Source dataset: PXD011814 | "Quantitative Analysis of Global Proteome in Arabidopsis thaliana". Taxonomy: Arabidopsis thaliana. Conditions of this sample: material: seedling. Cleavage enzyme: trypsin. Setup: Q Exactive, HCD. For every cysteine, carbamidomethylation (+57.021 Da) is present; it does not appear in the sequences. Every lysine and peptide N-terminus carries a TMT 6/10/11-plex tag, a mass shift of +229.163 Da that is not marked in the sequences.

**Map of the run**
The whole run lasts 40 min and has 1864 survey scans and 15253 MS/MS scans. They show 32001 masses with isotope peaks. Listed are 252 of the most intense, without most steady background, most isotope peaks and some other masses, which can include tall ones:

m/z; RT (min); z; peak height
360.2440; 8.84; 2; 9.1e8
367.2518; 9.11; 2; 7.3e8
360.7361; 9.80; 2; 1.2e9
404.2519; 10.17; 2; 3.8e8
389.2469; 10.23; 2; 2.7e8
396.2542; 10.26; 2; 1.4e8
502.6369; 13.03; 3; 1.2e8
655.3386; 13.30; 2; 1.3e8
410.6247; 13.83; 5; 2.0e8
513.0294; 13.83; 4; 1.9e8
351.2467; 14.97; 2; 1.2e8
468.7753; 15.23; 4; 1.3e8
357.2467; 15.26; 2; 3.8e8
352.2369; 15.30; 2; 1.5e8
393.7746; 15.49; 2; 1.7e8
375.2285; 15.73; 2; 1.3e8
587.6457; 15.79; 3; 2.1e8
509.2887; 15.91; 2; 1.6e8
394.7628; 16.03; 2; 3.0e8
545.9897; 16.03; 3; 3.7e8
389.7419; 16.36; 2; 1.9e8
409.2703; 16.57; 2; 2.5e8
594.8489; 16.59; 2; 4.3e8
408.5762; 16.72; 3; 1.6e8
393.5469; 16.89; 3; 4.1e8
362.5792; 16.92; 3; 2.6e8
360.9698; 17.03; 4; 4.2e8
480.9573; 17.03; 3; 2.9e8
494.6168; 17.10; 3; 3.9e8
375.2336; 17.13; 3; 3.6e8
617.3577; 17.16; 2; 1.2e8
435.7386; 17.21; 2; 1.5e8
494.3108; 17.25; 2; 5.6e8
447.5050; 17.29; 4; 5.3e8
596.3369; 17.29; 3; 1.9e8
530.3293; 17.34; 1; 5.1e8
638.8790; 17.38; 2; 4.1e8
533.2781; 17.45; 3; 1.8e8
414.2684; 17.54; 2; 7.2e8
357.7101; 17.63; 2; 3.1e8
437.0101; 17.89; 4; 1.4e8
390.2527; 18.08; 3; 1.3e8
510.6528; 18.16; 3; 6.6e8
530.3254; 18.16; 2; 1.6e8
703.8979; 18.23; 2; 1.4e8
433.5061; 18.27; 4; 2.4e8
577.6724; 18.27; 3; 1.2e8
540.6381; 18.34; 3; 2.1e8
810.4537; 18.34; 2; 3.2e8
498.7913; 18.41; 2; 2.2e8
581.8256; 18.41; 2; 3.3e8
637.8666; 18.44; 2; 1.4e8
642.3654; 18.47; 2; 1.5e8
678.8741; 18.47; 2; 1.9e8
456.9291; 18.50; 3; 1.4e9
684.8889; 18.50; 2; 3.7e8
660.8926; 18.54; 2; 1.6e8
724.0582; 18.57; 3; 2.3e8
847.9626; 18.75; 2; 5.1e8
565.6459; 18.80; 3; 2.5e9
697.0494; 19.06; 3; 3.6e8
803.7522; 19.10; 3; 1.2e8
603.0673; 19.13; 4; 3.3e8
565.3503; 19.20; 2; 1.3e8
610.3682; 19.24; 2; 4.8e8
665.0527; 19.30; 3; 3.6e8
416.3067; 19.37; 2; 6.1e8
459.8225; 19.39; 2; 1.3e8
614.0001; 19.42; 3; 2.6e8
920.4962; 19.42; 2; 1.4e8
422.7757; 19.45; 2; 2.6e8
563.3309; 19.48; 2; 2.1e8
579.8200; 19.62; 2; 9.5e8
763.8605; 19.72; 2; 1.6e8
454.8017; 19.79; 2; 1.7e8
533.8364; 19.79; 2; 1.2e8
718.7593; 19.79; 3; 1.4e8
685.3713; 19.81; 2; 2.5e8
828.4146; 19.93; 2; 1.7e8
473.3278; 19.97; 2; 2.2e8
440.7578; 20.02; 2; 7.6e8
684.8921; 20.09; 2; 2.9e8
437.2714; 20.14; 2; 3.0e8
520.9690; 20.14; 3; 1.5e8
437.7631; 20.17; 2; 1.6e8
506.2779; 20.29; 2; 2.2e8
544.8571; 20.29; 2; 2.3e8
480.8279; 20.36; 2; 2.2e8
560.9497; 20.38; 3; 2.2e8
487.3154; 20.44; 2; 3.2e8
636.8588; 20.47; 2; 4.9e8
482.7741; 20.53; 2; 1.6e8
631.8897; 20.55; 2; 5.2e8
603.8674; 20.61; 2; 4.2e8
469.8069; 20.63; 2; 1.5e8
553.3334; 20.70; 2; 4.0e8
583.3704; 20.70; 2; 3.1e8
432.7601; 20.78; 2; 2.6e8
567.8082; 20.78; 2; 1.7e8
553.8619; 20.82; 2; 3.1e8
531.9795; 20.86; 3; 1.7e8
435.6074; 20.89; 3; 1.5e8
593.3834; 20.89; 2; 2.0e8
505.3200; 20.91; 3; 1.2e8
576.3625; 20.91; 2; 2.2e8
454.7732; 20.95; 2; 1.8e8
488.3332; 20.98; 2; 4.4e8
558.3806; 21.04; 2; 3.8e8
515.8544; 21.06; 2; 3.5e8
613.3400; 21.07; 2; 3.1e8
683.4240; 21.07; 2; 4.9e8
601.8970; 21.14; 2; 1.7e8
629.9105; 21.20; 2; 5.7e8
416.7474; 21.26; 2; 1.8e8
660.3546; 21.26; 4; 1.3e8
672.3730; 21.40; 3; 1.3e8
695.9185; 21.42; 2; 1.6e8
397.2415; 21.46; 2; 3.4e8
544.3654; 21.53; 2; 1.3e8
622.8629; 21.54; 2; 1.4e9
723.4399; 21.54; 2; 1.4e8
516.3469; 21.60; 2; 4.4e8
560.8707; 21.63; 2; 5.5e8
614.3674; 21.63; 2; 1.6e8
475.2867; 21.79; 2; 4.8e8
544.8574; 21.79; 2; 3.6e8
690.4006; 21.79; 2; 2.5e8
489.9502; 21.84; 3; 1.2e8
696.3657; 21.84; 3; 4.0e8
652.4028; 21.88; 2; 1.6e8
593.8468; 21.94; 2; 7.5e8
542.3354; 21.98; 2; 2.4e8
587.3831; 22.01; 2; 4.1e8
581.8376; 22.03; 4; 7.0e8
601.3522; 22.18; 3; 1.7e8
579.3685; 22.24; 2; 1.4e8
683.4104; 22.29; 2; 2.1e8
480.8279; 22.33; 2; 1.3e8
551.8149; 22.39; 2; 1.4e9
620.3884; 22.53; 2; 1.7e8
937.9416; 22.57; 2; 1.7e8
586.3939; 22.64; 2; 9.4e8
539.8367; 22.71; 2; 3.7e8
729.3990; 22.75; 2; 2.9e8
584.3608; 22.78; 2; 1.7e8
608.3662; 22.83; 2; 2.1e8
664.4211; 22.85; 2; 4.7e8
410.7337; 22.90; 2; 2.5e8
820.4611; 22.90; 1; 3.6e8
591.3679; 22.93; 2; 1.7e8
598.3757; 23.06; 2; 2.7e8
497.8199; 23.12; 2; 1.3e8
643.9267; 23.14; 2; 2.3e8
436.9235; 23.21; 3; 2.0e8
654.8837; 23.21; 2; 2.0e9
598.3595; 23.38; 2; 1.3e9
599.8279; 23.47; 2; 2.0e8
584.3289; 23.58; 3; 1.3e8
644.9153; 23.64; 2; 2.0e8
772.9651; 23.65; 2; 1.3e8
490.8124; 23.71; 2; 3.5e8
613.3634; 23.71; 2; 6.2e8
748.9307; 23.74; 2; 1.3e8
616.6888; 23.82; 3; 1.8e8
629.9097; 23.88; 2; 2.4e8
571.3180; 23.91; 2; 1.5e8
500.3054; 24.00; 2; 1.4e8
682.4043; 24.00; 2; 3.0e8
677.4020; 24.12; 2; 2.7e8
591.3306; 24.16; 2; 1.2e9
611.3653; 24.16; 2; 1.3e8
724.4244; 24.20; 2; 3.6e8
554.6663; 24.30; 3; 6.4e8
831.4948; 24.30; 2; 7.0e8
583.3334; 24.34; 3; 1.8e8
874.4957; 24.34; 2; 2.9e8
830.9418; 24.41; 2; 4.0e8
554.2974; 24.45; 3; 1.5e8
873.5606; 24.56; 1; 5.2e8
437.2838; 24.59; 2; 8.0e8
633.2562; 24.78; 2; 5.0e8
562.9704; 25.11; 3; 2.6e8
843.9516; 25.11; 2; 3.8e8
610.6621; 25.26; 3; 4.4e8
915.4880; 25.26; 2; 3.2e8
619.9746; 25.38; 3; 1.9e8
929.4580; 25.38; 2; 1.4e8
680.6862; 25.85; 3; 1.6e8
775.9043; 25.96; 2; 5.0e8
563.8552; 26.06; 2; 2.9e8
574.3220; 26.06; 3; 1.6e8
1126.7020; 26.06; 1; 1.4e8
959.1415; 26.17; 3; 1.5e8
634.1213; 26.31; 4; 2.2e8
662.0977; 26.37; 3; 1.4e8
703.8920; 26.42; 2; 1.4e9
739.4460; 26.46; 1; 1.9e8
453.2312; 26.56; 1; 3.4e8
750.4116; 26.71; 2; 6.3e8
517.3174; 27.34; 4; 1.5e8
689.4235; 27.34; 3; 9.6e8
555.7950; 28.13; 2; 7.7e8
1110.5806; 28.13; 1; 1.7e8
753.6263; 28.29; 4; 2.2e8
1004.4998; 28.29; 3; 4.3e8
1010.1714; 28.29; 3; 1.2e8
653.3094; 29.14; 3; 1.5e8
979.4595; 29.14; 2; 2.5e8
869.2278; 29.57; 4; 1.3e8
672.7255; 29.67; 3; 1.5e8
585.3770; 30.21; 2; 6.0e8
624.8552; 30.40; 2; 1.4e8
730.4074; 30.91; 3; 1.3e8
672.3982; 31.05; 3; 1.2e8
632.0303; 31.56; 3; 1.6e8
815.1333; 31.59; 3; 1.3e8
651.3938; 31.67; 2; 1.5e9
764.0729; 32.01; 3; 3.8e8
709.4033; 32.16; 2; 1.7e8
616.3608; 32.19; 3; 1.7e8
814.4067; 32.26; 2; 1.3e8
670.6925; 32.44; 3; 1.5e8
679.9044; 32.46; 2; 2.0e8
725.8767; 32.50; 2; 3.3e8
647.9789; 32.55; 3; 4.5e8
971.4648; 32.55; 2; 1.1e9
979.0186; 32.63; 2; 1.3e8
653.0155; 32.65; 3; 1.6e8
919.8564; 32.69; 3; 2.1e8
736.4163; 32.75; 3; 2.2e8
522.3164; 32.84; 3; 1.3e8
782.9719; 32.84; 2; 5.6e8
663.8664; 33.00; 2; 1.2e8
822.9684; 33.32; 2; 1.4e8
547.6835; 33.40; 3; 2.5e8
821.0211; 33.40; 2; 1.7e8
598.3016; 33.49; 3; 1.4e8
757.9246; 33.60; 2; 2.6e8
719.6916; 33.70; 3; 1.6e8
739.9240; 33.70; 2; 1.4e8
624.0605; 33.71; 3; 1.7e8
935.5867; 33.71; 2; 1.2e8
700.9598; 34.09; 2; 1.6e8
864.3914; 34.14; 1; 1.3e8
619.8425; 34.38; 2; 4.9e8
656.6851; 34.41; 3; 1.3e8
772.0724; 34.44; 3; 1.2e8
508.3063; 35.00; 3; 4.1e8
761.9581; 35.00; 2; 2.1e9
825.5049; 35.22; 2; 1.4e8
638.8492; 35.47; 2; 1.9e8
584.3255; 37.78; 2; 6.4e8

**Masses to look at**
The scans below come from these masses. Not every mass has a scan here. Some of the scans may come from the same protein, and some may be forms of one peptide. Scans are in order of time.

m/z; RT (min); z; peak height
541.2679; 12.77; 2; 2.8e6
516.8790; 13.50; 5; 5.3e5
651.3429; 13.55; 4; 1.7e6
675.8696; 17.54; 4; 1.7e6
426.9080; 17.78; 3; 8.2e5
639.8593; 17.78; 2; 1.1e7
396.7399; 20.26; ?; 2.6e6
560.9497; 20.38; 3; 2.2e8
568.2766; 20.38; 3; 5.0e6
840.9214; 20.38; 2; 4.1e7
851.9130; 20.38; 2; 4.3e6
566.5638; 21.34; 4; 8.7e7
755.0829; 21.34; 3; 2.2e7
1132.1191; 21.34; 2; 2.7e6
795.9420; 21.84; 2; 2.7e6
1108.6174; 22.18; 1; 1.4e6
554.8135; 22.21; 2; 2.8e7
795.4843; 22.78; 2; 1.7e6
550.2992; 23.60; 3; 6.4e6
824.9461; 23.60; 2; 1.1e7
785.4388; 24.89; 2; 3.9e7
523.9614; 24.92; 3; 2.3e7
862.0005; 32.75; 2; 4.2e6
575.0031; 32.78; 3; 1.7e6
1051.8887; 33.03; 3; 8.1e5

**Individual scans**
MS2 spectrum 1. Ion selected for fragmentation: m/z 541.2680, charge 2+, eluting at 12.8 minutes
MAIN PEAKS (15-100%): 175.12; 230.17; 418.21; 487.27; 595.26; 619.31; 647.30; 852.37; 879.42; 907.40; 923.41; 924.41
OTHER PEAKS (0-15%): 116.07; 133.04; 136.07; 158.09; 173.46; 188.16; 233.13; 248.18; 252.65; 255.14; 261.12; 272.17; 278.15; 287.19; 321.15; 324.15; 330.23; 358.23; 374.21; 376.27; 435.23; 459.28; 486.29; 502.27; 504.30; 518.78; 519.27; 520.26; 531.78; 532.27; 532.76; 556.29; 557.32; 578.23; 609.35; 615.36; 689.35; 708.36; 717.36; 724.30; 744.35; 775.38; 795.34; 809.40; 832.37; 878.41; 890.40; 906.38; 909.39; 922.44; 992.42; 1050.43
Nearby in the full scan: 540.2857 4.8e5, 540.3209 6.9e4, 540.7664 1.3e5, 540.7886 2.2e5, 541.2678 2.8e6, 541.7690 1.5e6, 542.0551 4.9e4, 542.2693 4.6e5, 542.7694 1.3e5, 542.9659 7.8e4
What each peak is:
immonium C(cam): 133.04
immonium Y: 136.07
y1-NH3: 158.09
y1: 175.12
cleaved tag: 230.17
int(PY-CO): 233.13
int(PY): 261.12
b1: 287.19
y2-NH3: 321.15
a2: 330.23
b2: 358.23
y3-NH3: 418.21
y3: 435.23
a3: 459.28
b3: 487.27
parent-NH3++: 532.76
y4-NH3: 578.23
y4: 595.26
a4: 619.31
b4: 647.30
y5: 724.30
b5: 744.35
y6: 795.34
Call: GAECPYR (confidence 99%)

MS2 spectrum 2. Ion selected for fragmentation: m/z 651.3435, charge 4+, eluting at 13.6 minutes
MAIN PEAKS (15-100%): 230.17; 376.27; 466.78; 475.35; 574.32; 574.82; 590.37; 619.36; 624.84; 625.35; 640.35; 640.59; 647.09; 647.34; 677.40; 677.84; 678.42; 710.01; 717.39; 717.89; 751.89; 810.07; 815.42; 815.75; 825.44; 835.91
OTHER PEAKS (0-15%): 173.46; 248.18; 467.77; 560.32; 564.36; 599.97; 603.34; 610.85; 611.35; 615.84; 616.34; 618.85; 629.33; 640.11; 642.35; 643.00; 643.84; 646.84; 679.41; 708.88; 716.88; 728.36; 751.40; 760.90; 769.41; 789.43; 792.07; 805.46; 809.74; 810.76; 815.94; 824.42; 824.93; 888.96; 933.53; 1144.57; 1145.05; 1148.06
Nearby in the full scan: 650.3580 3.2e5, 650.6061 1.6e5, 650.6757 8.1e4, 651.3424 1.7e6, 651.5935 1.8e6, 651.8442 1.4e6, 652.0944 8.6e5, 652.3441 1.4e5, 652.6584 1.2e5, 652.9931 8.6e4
What each peak is: no assignments
Call: unassigned

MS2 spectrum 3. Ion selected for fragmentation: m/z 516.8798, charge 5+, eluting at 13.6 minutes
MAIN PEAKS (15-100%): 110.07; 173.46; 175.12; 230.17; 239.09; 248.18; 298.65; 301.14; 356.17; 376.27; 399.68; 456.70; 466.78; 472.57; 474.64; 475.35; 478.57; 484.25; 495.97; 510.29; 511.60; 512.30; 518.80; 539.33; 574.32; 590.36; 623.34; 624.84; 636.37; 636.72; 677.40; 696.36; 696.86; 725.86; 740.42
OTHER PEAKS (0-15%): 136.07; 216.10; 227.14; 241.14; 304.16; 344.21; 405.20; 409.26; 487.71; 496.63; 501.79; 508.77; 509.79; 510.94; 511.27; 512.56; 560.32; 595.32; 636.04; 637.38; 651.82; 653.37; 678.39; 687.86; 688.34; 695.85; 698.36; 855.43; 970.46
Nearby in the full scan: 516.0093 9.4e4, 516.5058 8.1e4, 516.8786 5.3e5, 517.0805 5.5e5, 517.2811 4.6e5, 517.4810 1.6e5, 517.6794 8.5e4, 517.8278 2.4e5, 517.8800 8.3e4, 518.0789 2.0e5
What each peak is:
cleaved tag: 230.17
y1: 376.27
b3++: 409.26
b4++: 466.78
y2: 475.35
b5-NH3++: 501.79
b5++: 510.29
b6++: 574.32
y3: 590.36
b7++: 624.84
y4: 677.40
Call: TKEDSQTPSSQQQSDVK (confidence 99%)

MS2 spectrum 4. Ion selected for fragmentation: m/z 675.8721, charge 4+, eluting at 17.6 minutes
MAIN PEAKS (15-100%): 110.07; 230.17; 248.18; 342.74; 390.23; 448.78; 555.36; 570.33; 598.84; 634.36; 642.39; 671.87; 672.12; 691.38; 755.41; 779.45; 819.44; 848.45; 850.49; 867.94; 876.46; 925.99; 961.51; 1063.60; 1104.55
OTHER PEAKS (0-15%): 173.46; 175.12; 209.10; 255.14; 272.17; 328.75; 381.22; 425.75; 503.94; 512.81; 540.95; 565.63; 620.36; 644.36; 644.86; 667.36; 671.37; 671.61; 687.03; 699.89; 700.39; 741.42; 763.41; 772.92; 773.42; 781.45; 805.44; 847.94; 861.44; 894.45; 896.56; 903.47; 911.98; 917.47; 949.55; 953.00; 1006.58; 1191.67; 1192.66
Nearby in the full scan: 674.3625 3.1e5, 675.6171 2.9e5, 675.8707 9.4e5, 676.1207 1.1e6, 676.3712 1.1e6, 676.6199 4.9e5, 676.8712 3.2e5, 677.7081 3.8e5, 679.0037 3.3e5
What each peak is:
immonium H: 110.07
y1: 175.12
int(AH): 209.10
cleaved tag: 230.17
y2-NH3: 255.14
y2: 272.17
b2++: 342.74
y7-H2O++: 381.22
y7++: 390.23
y8++: 425.75
b4++: 448.78
b5++: 512.81
y5: 555.36
b6++: 570.33
b7++: 598.84
b8++: 634.36
y6: 642.39
parent-H2O++++: 671.37
parent-NH3++++: 671.61
parent-NH3++++ isotope: 671.87
parent-NH3++++ 2nd isotope: 672.12
b16+++: 687.03
b9++: 691.38
b10++: 755.41
y7: 779.45
b11++: 819.44
b12++: 847.94
y8: 850.49
b13-NH3++: 867.94
b13++: 876.46
y18-NH3++: 894.45
b4: 896.56
b14-NH3++: 917.47
b14++: 925.99
y9: 949.55
b15-NH3++: 953.00
b15++: 961.51
y10: 1006.58
y11: 1063.60
y12: 1191.67
Call: PKPDQDGANQQGGVAHSGLLPR (confidence 99%)

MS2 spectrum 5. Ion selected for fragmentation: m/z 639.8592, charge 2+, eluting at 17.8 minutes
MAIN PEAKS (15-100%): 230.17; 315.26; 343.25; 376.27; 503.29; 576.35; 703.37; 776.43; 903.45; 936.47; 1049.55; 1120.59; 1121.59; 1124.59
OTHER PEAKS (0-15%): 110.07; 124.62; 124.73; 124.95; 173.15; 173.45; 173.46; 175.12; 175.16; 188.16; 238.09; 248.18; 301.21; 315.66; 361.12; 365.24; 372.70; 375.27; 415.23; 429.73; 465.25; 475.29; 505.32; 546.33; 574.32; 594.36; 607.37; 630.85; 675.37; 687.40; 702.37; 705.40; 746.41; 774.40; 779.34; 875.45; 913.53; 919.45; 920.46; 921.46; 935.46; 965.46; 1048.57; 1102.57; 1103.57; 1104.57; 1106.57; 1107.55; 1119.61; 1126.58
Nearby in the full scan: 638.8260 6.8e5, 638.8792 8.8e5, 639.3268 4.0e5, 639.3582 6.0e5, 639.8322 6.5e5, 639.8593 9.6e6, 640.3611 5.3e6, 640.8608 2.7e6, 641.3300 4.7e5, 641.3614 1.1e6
What each peak is:
cleaved tag: 230.17
a1: 315.26
b1: 343.25
int(CAE): 361.12
y1: 376.27
a2: 475.29
b2: 503.29
y2: 505.32
a3: 546.33
b3: 574.32
y3: 576.35
parent-H2O++: 630.85
a4: 675.37
y4-H2O: 687.40
b4: 703.37
y4: 705.40
a5: 746.41
b5: 774.40
y5: 776.43
a6: 875.45
b6: 903.45
y6-NH3: 919.45
y6-NH3 isotope: 920.46
y6: 936.47
Call: ICAEAEK (confidence 99%)

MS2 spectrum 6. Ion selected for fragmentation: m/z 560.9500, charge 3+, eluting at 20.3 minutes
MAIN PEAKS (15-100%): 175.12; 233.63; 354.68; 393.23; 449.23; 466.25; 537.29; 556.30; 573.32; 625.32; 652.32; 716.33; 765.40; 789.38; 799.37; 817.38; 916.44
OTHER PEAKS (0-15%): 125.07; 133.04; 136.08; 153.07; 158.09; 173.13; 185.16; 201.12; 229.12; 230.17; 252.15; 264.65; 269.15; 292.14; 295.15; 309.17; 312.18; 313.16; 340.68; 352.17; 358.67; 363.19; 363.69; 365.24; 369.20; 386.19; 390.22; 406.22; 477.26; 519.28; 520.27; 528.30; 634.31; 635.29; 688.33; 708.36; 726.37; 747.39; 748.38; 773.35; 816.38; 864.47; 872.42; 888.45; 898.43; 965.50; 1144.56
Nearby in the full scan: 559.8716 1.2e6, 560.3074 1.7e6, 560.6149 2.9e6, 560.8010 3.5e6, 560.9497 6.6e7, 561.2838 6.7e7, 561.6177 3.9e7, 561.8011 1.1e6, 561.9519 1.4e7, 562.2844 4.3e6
What each peak is:
immonium C(cam): 133.04
immonium Y: 136.08
y1-NH3: 158.09
int(TV-CO): 173.13
y1: 175.12
int(TV): 201.12
int(ID): 229.12
cleaved tag: 230.17
y4++: 233.63
y5++: 269.15
int(PGH): 292.14
y2-NH3: 295.15
y2: 312.18
y3-NH3: 352.17
a1: 365.24
y3: 369.20
b1: 393.23
y4-NH3: 449.23
y4: 466.25
y5-NH3: 520.27
a2: 528.30
y5: 537.29
b2: 556.30
y6-H2O: 634.31
y6-NH3: 635.29
y6: 652.32
a3: 688.33
b3: 716.33
y7-H2O: 747.39
y7-NH3: 748.38
y7: 765.40
a4: 789.38
b4-H2O: 799.37
b4: 817.38
y8: 864.47
a5: 888.45
b5-H2O: 898.43
b5: 916.44
b7: 1144.56
Call: YYCTVIDAPGHR (confidence 99%)

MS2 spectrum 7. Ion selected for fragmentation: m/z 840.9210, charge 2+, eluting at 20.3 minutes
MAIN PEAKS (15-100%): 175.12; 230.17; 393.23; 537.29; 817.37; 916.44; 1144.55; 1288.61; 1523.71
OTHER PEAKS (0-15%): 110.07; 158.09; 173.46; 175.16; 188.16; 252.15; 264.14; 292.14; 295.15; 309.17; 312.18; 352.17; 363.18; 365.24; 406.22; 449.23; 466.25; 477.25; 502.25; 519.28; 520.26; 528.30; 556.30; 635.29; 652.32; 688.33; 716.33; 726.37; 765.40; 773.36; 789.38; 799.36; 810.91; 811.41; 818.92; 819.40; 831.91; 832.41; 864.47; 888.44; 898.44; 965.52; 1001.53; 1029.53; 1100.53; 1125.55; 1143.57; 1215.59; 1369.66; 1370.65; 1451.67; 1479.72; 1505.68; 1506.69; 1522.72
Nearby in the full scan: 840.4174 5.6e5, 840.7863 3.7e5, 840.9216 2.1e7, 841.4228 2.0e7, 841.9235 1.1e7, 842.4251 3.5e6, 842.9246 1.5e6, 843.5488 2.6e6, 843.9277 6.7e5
The same neutral mass as scan 6, in a different charge state and at about the same time. Recurring here: scan 6's b7, y1, y2, y4, y5, y6, y7 and y8.
What each peak is:
immonium H: 110.07
y1-NH3: 158.09
y1: 175.12
cleaved tag: 230.17
int(PGH): 292.14
y2-NH3: 295.15
y2: 312.18
y3-NH3: 352.17
int(APGH): 363.18
a1: 365.24
b1: 393.23
y4-NH3: 449.23
y4: 466.25
y5-NH3: 520.26
a2: 528.30
y5: 537.29
b2: 556.30
y6-NH3: 635.29
y6: 652.32
a3: 688.33
b3: 716.33
y7: 765.40
a4: 789.38
b4: 817.37
parent-H2O++: 831.91
parent-NH3++: 832.41
y8: 864.47
a5: 888.44
b5-H2O: 898.44
b5: 916.44
y9: 965.52
a6: 1001.53
b6: 1029.53
y10: 1125.55
b7: 1144.55
b8: 1215.59
y11: 1288.61
b10: 1369.66
b10 isotope: 1370.65
Call: YYCTVIDAPGHR (confidence 99%)

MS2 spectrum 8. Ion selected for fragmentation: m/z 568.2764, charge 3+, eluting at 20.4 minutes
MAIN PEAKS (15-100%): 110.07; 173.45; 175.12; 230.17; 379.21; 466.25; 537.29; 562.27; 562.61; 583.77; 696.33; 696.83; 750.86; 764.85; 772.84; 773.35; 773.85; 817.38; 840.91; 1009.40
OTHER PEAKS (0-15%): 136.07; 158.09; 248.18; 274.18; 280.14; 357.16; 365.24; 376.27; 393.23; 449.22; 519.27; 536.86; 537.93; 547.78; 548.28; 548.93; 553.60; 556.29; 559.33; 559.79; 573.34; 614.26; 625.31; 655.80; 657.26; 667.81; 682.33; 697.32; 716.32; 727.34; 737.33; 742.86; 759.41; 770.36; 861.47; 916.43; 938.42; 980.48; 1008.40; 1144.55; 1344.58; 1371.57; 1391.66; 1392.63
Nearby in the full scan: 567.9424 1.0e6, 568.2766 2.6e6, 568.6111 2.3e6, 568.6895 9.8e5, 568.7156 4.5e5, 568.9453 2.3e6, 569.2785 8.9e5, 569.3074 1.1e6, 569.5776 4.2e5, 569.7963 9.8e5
Relative to scan 6, the neutral mass is about 21.98 Da heavier. Shared peaks include that scan's b1, b2, b3, b4, b5, y1, y4 and y5.
What each peak is:
immonium H: 110.07
immonium Y: 136.07
y1-NH3: 158.09
y1: 175.12
cleaved tag: 230.17
a1: 365.24
b1: 393.23
y4-NH3: 449.22
y4: 466.25
y5: 537.29
b2: 556.29
parent-H2O+++: 562.27
parent-NH3+++: 562.61
y11++: 655.80
y6-NH3: 657.26
b3: 716.32
b11++: 764.85
y7-NH3: 770.36
b4: 817.38
b5: 916.43
b10: 1391.66
Call: YYCTVIDAPGHR + a sodium ion in place of a proton (+21.982 Da) (site open) (confidence 90%)

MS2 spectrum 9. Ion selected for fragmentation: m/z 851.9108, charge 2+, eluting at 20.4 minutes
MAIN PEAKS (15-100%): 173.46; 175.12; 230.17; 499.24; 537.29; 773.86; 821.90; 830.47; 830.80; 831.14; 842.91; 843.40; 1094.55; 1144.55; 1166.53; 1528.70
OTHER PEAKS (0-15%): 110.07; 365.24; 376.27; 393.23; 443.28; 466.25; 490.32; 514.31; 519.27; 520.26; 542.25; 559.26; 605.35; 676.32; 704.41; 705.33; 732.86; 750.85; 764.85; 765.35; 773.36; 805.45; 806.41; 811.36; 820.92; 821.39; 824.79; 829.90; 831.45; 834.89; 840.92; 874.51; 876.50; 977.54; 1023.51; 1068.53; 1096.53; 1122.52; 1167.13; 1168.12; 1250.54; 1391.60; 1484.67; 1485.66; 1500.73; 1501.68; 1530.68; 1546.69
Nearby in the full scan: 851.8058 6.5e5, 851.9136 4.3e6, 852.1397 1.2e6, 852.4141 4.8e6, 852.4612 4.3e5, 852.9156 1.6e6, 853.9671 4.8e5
What each peak is: no assignments
Call: none found

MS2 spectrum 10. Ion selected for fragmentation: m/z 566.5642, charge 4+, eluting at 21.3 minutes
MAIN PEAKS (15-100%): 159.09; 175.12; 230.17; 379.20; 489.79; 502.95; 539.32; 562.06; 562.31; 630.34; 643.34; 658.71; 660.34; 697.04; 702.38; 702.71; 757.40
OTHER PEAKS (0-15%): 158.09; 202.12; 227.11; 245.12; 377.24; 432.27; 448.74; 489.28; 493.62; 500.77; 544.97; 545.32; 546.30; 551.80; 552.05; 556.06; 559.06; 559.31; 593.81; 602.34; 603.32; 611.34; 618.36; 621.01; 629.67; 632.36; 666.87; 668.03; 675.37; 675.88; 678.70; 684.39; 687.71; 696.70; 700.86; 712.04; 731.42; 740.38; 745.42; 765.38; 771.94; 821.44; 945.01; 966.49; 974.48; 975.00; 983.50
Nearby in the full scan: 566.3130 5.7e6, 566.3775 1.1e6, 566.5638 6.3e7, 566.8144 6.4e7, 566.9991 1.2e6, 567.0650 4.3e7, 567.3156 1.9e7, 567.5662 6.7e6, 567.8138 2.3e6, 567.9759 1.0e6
What each peak is:
y1-NH3: 158.09
immonium W: 159.09
y1: 175.12
cleaved tag: 230.17
y2-NH3: 245.12
b1: 377.24
y9++: 379.20
b3++: 432.27
y10-NH3++: 448.74
b4++: 489.79
y11++: 500.77
b8+++: 502.95
b5++: 539.32
y6: 546.30
parent-H2O++++: 562.06
parent-NH3++++: 562.31
y12++: 593.81
y7: 603.32
y16+++: 629.67
b14+++: 630.34
b6++: 632.36
y13++: 643.34
y8: 660.34
b7-H2O++: 666.87
b15+++: 668.03
b7++: 675.88
b16+++: 697.04
y14++: 700.86
y9-NH3: 740.38
b8-NH3++: 745.42
y9: 757.40
y15++: 765.38
b14++: 945.01
y11-NH3: 983.50
Call: FKEDVWSRPGGGGGISR (confidence 99%)

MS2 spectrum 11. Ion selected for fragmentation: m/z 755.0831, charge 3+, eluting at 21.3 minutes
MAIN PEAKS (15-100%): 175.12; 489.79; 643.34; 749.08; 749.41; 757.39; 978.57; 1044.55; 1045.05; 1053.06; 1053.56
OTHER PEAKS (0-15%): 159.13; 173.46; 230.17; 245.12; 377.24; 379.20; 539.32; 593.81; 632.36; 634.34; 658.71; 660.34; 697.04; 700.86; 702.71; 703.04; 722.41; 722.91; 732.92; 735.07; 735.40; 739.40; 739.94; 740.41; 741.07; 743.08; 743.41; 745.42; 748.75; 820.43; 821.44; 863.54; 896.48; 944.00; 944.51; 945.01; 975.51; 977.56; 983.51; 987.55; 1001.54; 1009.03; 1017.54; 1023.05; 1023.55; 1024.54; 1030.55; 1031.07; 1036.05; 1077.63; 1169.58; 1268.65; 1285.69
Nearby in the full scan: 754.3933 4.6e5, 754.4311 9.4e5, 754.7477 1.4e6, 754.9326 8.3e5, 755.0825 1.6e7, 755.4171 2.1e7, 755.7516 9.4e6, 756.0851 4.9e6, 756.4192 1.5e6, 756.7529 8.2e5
Same neutral mass as scan 10, at another charge and at about the same time. Recurring here: that scan's b14++, y1, y8, y9, y9++, y12++, y13++ and y14++.
What each peak is:
y1: 175.12
cleaved tag: 230.17
y2-NH3: 245.12
b1: 377.24
y9++: 379.20
b4++: 489.79
b5++: 539.32
y12++: 593.81
b6++: 632.36
y13-H2O++: 634.34
y13++: 643.34
y8: 660.34
y14++: 700.86
b8-NH3++: 745.42
parent-H2O+++: 749.08
parent-NH3+++: 749.41
y9: 757.39
b3: 863.54
y10-NH3: 896.48
y16++: 944.00
b14++: 945.01
b4: 978.57
y11-NH3: 983.51
b15++: 1001.54
b16-H2O++: 1036.05
b16++: 1045.05
b5: 1077.63
y12-NH3: 1169.58
y13-NH3: 1268.65
y13: 1285.69
Call: FKEDVWSRPGGGGGISR (confidence 99%)

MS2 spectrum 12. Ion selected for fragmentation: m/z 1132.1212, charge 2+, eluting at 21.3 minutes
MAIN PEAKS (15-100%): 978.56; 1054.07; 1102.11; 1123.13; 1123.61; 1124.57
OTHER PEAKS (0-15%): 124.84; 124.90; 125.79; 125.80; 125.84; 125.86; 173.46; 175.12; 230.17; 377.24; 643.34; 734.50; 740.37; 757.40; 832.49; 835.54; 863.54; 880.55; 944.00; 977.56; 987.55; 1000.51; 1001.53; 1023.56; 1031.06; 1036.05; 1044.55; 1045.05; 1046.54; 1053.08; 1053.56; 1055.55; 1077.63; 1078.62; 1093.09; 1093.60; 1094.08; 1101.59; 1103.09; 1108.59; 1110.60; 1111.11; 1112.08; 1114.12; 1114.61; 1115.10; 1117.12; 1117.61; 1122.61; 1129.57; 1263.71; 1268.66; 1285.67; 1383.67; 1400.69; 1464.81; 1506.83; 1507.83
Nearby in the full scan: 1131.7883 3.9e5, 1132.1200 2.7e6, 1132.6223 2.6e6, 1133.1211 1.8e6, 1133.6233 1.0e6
The same neutral mass as scan 10, at another charge and at about the same time. The peaks in common include that scan's b1, y1, y9 and y13++.
What each peak is:
y1: 175.12
cleaved tag: 230.17
b1: 377.24
y13++: 643.34
b2: 734.50
y9-NH3: 740.37
y9: 757.40
a3: 835.54
b3: 863.54
y16++: 944.00
b4: 978.56
y11: 1000.51
b15++: 1001.53
b16-H2O++: 1036.05
b16++: 1045.05
b5: 1077.63
parent-H2O++: 1123.13
parent-NH3++: 1123.61
b6: 1263.71
y13-NH3: 1268.66
y13: 1285.67
y14-NH3: 1383.67
y14: 1400.69
b8: 1506.83
b8 isotope: 1507.83
Call: FKEDVWSRPGGGGGISR (confidence 99%)

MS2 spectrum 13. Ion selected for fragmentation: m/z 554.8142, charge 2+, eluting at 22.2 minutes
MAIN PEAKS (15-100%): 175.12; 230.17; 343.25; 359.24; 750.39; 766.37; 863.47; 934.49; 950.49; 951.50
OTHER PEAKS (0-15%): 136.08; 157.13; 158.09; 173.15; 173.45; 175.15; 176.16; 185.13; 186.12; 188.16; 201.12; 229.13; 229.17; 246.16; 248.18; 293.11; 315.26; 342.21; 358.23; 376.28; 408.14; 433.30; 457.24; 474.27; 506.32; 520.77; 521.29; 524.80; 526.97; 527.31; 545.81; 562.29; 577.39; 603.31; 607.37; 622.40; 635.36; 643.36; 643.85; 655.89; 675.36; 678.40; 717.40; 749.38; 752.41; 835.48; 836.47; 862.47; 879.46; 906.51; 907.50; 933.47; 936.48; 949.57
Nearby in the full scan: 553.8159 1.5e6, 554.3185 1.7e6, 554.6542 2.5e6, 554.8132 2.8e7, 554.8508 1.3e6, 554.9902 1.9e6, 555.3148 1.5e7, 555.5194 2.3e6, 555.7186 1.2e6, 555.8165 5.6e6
What each peak is:
immonium Y: 136.08
int(IA-CO): 157.13
y1-NH3: 158.09
y1: 175.12
int(IA): 185.13
y2-NH3: 229.13
cleaved tag: 230.17
y2: 246.16
int(YE): 293.11
a1: 315.26
y3-NH3: 342.21
b1: 343.25
y3: 359.24
int(YED): 408.14
y4-NH3: 457.24
y4: 474.27
b2: 506.32
y5: 603.31
a3: 607.37
b3: 635.36
b4: 750.39
y6: 766.37
a5: 835.48
b5: 863.47
Call: IYEDIAR (confidence 99%)

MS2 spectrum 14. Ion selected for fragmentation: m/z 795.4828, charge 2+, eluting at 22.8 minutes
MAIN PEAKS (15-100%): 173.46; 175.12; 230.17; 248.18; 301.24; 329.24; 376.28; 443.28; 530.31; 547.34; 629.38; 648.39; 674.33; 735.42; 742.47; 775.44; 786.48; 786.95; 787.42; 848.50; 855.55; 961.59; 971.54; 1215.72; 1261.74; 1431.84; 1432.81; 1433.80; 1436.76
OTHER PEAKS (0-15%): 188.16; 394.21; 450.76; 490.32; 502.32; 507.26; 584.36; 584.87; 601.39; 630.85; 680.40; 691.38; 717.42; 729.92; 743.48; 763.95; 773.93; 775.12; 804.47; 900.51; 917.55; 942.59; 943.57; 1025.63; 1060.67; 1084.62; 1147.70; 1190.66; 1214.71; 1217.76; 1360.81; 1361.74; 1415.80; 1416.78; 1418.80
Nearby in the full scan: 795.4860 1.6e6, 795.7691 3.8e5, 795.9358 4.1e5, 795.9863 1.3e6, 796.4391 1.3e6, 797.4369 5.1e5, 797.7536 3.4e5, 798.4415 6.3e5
What each peak is:
cleaved tag: 230.17
a1: 301.24
b1: 329.24
y1: 376.28
b2: 443.28
y2: 490.32
a3: 502.32
b3: 530.31
y3: 547.34
a4: 601.39
b4: 629.38
y4: 648.39
y5-H2O: 717.42
y5: 735.42
b5: 742.47
parent-H2O++: 786.48
y6: 848.50
b6: 855.55
b7: 942.59
y7-H2O: 943.57
y7: 961.59
b8-H2O: 1025.63
y8: 1060.67
y9: 1147.70
b10: 1214.71
y10: 1261.74
Call: VNSVIISTGNK (confidence 99%)

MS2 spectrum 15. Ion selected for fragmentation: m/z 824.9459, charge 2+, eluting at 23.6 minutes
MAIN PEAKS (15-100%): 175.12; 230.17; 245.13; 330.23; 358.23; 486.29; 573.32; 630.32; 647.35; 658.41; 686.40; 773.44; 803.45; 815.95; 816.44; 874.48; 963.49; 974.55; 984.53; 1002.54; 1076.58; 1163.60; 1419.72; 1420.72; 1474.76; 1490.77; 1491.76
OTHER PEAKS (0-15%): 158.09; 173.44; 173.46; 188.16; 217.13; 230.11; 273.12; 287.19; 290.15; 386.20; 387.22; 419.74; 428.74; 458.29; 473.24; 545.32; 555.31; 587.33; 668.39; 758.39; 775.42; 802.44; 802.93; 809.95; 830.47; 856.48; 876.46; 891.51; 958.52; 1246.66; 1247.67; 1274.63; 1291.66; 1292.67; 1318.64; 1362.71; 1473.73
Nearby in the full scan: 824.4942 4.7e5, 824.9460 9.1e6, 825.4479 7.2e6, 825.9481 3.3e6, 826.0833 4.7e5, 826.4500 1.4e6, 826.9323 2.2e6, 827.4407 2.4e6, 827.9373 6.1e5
What each peak is:
y1-NH3: 158.09
y1: 175.12
int(PF-CO): 217.13
int(TQ): 230.11
cleaved tag: 230.17
int(PF): 245.13
y2-NH3: 273.12
b1: 287.19
y2: 290.15
a2: 330.23
b2: 358.23
y3-NH3: 386.20
a3: 458.29
int(PFLD): 473.24
b3: 486.29
a4: 545.32
b4-H2O: 555.31
b4: 573.32
y5-NH3: 630.32
y5: 647.35
a5: 658.41
b5-H2O: 668.39
b5: 686.40
y6-NH3: 758.39
b6: 773.44
parent-NH3++: 816.44
b7-H2O: 856.48
b7: 874.48
y7: 876.46
y8: 963.49
a8: 974.55
b8-H2O: 984.53
b8: 1002.54
y9: 1076.58
y10: 1163.60
b10: 1246.66
b10 isotope: 1247.67
y11-NH3: 1274.63
y11: 1291.66
y11 isotope: 1292.67
y12: 1362.71
b12: 1474.76
Call: GAQSISTQPFLDR (confidence 99%)

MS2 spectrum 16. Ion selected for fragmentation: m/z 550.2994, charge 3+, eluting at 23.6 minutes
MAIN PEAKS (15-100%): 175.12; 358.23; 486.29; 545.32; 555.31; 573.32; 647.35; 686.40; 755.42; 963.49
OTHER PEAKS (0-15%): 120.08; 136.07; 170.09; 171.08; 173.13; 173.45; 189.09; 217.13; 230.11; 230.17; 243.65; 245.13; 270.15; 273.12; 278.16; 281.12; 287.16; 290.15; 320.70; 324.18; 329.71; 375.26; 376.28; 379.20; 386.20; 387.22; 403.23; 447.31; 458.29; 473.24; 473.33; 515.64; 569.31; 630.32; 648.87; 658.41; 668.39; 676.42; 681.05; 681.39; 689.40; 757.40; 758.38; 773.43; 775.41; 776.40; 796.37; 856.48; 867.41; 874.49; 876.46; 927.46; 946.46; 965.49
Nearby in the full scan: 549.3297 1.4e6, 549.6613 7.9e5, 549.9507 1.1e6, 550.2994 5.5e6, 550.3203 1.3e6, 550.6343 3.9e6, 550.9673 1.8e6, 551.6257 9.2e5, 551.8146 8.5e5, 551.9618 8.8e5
The same neutral mass as scan 15, in a different charge state and at about the same time. The peaks in common include that scan's b5, b6, b7, y1, y2, y5, y7 and y8.
What each peak is:
immonium F: 120.08
int(ST-H2O): 171.08
y1: 175.12
int(ST): 189.09
int(PF-CO): 217.13
int(TQ): 230.11
cleaved tag: 230.17
int(PF): 245.13
y2-NH3: 273.12
y2: 290.15
y5++: 324.18
b2: 358.23
y6-H2O++: 379.20
y3-NH3: 386.20
y3: 403.23
a3: 458.29
y8-H2O++: 473.24
b3: 486.29
a4: 545.32
b4-H2O: 555.31
b4: 573.32
y5-NH3: 630.32
y5: 647.35
a5: 658.41
b5-H2O: 668.39
b5: 686.40
b6-H2O: 755.42
y6-H2O: 757.40
y6-NH3: 758.38
b6: 773.43
y6: 775.41
b7-H2O: 856.48
b7: 874.49
y7: 876.46
y8-NH3: 946.46
y8: 963.49
Call: GAQSISTQPFLDR (confidence 99%)

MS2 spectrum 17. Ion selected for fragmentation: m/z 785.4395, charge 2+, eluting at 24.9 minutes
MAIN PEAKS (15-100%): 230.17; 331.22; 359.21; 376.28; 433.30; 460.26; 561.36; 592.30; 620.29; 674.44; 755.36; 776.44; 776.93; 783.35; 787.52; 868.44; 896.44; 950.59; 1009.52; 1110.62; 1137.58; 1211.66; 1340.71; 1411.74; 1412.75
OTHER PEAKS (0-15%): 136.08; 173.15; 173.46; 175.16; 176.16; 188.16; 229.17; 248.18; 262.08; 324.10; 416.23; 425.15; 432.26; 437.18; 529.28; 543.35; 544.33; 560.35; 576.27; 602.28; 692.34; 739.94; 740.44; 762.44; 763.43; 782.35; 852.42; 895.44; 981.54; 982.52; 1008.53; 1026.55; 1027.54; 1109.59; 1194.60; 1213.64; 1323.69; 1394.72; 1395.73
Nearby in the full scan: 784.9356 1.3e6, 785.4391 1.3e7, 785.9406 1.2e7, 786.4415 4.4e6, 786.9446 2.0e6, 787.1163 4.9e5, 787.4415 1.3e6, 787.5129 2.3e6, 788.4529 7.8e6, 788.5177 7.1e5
What each peak is:
immonium Y: 136.08
cleaved tag: 230.17
int(TC): 262.08
int(CY): 324.10
a1: 331.22
b1: 359.21
y1: 376.28
int(TCY): 425.15
a2: 432.26
y2: 433.30
int(CYL): 437.18
b2: 460.26
y3-H2O: 543.35
y3-NH3: 544.33
y3: 561.36
a3: 592.30
b3-H2O: 602.28
b3: 620.29
y4: 674.44
a4: 755.36
parent-H2O++: 776.44
parent-NH3++: 776.93
b4: 783.35
y5: 787.52
a5: 868.44
b5: 896.44
y6: 950.59
b6: 1009.52
y7: 1110.62
b7: 1137.58
b8: 1194.60
y8: 1211.66
Call: ETCYLLQGK (confidence 99%)

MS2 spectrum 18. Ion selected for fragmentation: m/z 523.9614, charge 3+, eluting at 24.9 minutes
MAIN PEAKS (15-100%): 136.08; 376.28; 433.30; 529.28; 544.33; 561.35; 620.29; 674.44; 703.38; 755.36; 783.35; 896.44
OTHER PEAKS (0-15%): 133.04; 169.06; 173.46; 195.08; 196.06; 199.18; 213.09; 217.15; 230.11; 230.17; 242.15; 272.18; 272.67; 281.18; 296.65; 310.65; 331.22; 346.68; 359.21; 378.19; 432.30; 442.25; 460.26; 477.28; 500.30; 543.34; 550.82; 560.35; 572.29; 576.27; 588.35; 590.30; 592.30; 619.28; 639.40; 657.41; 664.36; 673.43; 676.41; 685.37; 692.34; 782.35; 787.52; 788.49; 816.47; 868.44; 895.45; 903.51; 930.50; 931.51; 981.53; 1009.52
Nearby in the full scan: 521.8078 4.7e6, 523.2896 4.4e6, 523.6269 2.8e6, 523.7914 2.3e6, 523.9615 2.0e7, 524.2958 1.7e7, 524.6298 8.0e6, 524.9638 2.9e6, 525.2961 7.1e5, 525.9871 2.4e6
The same neutral mass as scan 17, at another charge and at about the same time. Recurring here: that scan's b4, b5, b6, y1, y2, y3, y4 and y5.
What each peak is:
immonium C(cam): 133.04
immonium Y: 136.08
y2++: 217.15
cleaved tag: 230.17
int(LQ): 242.15
y3-NH3++: 272.67
y3++: 281.18
a1: 331.22
b1: 359.21
y1: 376.28
y2: 433.30
b2-H2O: 442.25
b2: 460.26
y3-H2O: 543.34
y3-NH3: 544.33
y3: 561.35
a3: 592.30
b3: 620.29
y4-NH3: 657.41
y4: 674.44
a4: 755.36
b4: 783.35
y5: 787.52
a5: 868.44
b5: 896.44
b6: 1009.52
Call: ETCYLLQGK (confidence 99%)
Likely also present: EGSSLLNP, 2+, precursor 523.29. Ions: y2 230.11, b4 590.30, b5 703.38, b6 816.47, b7 930.50

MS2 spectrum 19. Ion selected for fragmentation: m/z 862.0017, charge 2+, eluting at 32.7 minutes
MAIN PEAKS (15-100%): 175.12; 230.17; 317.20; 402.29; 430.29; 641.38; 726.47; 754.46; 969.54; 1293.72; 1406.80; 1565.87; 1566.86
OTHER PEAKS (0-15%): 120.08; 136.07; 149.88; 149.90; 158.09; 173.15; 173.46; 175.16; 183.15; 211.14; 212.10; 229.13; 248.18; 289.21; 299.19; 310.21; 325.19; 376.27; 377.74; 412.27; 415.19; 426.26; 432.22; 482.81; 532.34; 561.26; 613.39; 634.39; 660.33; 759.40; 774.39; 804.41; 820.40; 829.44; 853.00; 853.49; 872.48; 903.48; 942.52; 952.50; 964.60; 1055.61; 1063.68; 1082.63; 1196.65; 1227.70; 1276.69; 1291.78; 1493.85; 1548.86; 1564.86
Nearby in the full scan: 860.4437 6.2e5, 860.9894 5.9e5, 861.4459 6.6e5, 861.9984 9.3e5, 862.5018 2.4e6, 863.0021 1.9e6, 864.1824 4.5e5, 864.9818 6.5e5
What each peak is:
y1-NH3: 158.09
y1: 175.12
int(LP-CO): 183.15
int(LP): 211.14
int(PN): 212.10
y2-NH3: 229.13
cleaved tag: 230.17
a1: 289.21
int(PLV): 310.21
b1: 317.20
int(LPN): 325.19
a2: 402.29
b2-H2O: 412.27
y4-NH3: 415.19
b2: 430.29
y4: 432.22
y5: 561.26
a4: 613.39
int(PNLPLV): 634.39
b4: 641.38
y6: 660.33
a5: 726.47
b5: 754.46
y7: 759.40
parent-H2O++: 853.00
parent-NH3++: 853.49
y8: 872.48
y9-NH3: 952.50
b7: 964.60
y9: 969.54
b8: 1063.68
y10: 1082.63
y11: 1196.65
y12-NH3: 1276.69
b10: 1291.78
y12: 1293.72
b11: 1406.80
b13: 1548.86
Call: SLPNLPLVVEDAAR (confidence 99%)

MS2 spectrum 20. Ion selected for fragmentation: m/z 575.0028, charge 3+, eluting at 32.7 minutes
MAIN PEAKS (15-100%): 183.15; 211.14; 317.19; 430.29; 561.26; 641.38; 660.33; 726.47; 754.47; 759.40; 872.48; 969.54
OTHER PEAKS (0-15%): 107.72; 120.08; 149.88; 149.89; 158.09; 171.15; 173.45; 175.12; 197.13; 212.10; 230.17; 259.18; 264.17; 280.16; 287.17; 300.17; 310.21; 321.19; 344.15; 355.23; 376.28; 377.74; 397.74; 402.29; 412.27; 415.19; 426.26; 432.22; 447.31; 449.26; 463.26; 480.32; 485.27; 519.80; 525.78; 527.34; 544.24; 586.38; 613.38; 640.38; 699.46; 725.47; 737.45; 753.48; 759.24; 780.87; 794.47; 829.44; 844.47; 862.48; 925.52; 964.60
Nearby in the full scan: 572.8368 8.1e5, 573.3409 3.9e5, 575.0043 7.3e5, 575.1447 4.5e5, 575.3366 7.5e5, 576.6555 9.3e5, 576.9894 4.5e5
The same neutral mass as scan 19, in a different charge state and at about the same time. Recurring here: that scan's b7, y1, y4, y5, y6, y7, y8 and y9.
What each peak is:
y1-NH3: 158.09
y1: 175.12
int(LP-CO): 183.15
int(LP): 211.14
int(PN): 212.10
cleaved tag: 230.17
y3-NH3: 300.17
int(PLV): 310.21
y3: 317.19
int(VED): 344.15
a2: 402.29
b2-H2O: 412.27
y4-NH3: 415.19
b2: 430.29
y4: 432.22
y9++: 485.27
b3: 527.34
y5: 561.26
a4: 613.38
b4: 641.38
y6: 660.33
a5: 726.47
b5: 754.47
y7: 759.40
y8: 872.48
b7: 964.60
y9: 969.54
Call: SLPNLPLVVEDAAR (confidence 99%)

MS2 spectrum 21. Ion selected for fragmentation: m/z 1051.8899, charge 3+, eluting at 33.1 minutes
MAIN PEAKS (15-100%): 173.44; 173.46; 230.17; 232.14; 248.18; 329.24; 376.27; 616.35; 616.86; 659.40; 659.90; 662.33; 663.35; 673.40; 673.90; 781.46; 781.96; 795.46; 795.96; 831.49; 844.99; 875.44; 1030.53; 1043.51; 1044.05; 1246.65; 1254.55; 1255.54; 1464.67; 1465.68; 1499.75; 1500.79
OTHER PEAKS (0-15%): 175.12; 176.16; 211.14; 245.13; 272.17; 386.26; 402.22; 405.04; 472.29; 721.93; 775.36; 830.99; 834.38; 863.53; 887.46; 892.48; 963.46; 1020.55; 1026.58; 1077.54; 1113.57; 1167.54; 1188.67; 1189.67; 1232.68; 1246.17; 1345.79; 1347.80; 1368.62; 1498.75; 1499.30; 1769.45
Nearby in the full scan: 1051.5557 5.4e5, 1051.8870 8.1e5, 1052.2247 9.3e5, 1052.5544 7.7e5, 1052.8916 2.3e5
What each peak is:
y1: 175.12
cleaved tag: 230.17
b1: 329.24
b2: 386.26
b7++: 616.86
y5: 662.33
b8++: 673.40
b8++ isotope: 673.90
b9++: 721.93
b10++: 795.46
b10++ isotope: 795.96
y7: 834.38
b11++: 844.99
b6: 875.44
b18++: 1188.67
b7: 1232.68
b19++: 1246.17
y11: 1254.55
b8: 1345.79
y13: 1464.67
y13 isotope: 1465.68
Call: VGYNPDKIPFVPISGFEGDNMIER isolated at M+1 (confidence 99%)

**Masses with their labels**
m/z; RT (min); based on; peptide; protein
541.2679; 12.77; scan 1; GAECPYR; At1g07360
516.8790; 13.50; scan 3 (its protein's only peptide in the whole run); TKEDSQTPSSQQQSDVK; MSI4 (rests on one peptide)
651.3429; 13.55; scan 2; not assigned; -
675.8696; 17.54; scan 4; PKPDQDGANQQGGVAHSGLLPR; At1g07360
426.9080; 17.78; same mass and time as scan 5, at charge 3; ICAEAEK; Pyruvate kinase (Q94KE3)
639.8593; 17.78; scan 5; ICAEAEK; Pyruvate kinase (Q94KE3)
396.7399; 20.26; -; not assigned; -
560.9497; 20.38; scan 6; YYCTVIDAPGHR; A1
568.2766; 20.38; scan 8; YYCTVIDAPGHR, carrying a sodium ion in place of a proton (+21.982 Da) at an undetermined site; A1
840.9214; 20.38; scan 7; YYCTVIDAPGHR; A1
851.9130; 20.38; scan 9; not assigned; -
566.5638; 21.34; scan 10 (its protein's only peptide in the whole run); FKEDVWSRPGGGGGISR; CPX1 (or a close relative) (rests on one peptide)
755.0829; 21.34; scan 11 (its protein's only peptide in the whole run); FKEDVWSRPGGGGGISR; CPX1 (or a close relative) (rests on one peptide)
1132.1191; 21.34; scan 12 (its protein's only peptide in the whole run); FKEDVWSRPGGGGGISR; CPX1 (or a close relative) (rests on one peptide)
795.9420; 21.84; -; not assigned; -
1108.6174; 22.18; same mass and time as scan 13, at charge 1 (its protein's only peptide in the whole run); IYEDIAR; ASNAP2 (rests on one peptide)
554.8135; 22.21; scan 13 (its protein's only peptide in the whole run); IYEDIAR; ASNAP2 (rests on one peptide)
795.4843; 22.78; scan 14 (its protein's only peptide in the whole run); VNSVIISTGNK; CBSCBSPB3 (rests on one peptide)
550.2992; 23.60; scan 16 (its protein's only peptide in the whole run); GAQSISTQPFLDR; DCR (rests on one peptide)
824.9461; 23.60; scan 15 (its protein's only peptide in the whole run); GAQSISTQPFLDR; DCR (rests on one peptide)
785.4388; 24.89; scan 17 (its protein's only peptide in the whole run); ETCYLLQGK; (S)-ureidoglycine aminohydrolase cupin domain-containing protein (A0A178V5V4) (rests on one peptide)
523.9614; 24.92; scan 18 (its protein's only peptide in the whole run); ETCYLLQGK; (S)-ureidoglycine aminohydrolase cupin domain-containing protein (A0A178V5V4) (rests on one peptide)
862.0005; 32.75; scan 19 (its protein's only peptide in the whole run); SLPNLPLVVEDAAR; At4g26870 (rests on one peptide)
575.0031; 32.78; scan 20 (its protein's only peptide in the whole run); SLPNLPLVVEDAAR; At4g26870 (rests on one peptide)
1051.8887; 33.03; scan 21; VGYNPDKIPFVPISGFEGDNMIER isolated at M+1; A1

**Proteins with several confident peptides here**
- Scans 1 and 4: 2 peptides of Zinc finger CCCH domain-containing protein 4 (At1g07360, Q9LNV5). These scans cover residues 174-180 and 301-322 of its 481 residues.
- Scans 6, 7, 8 and 21: 2 peptides of Elongation factor 1-alpha 1 (A1, P0DH99). These scans cover residues 85-96 and 181-204 of its 449 residues.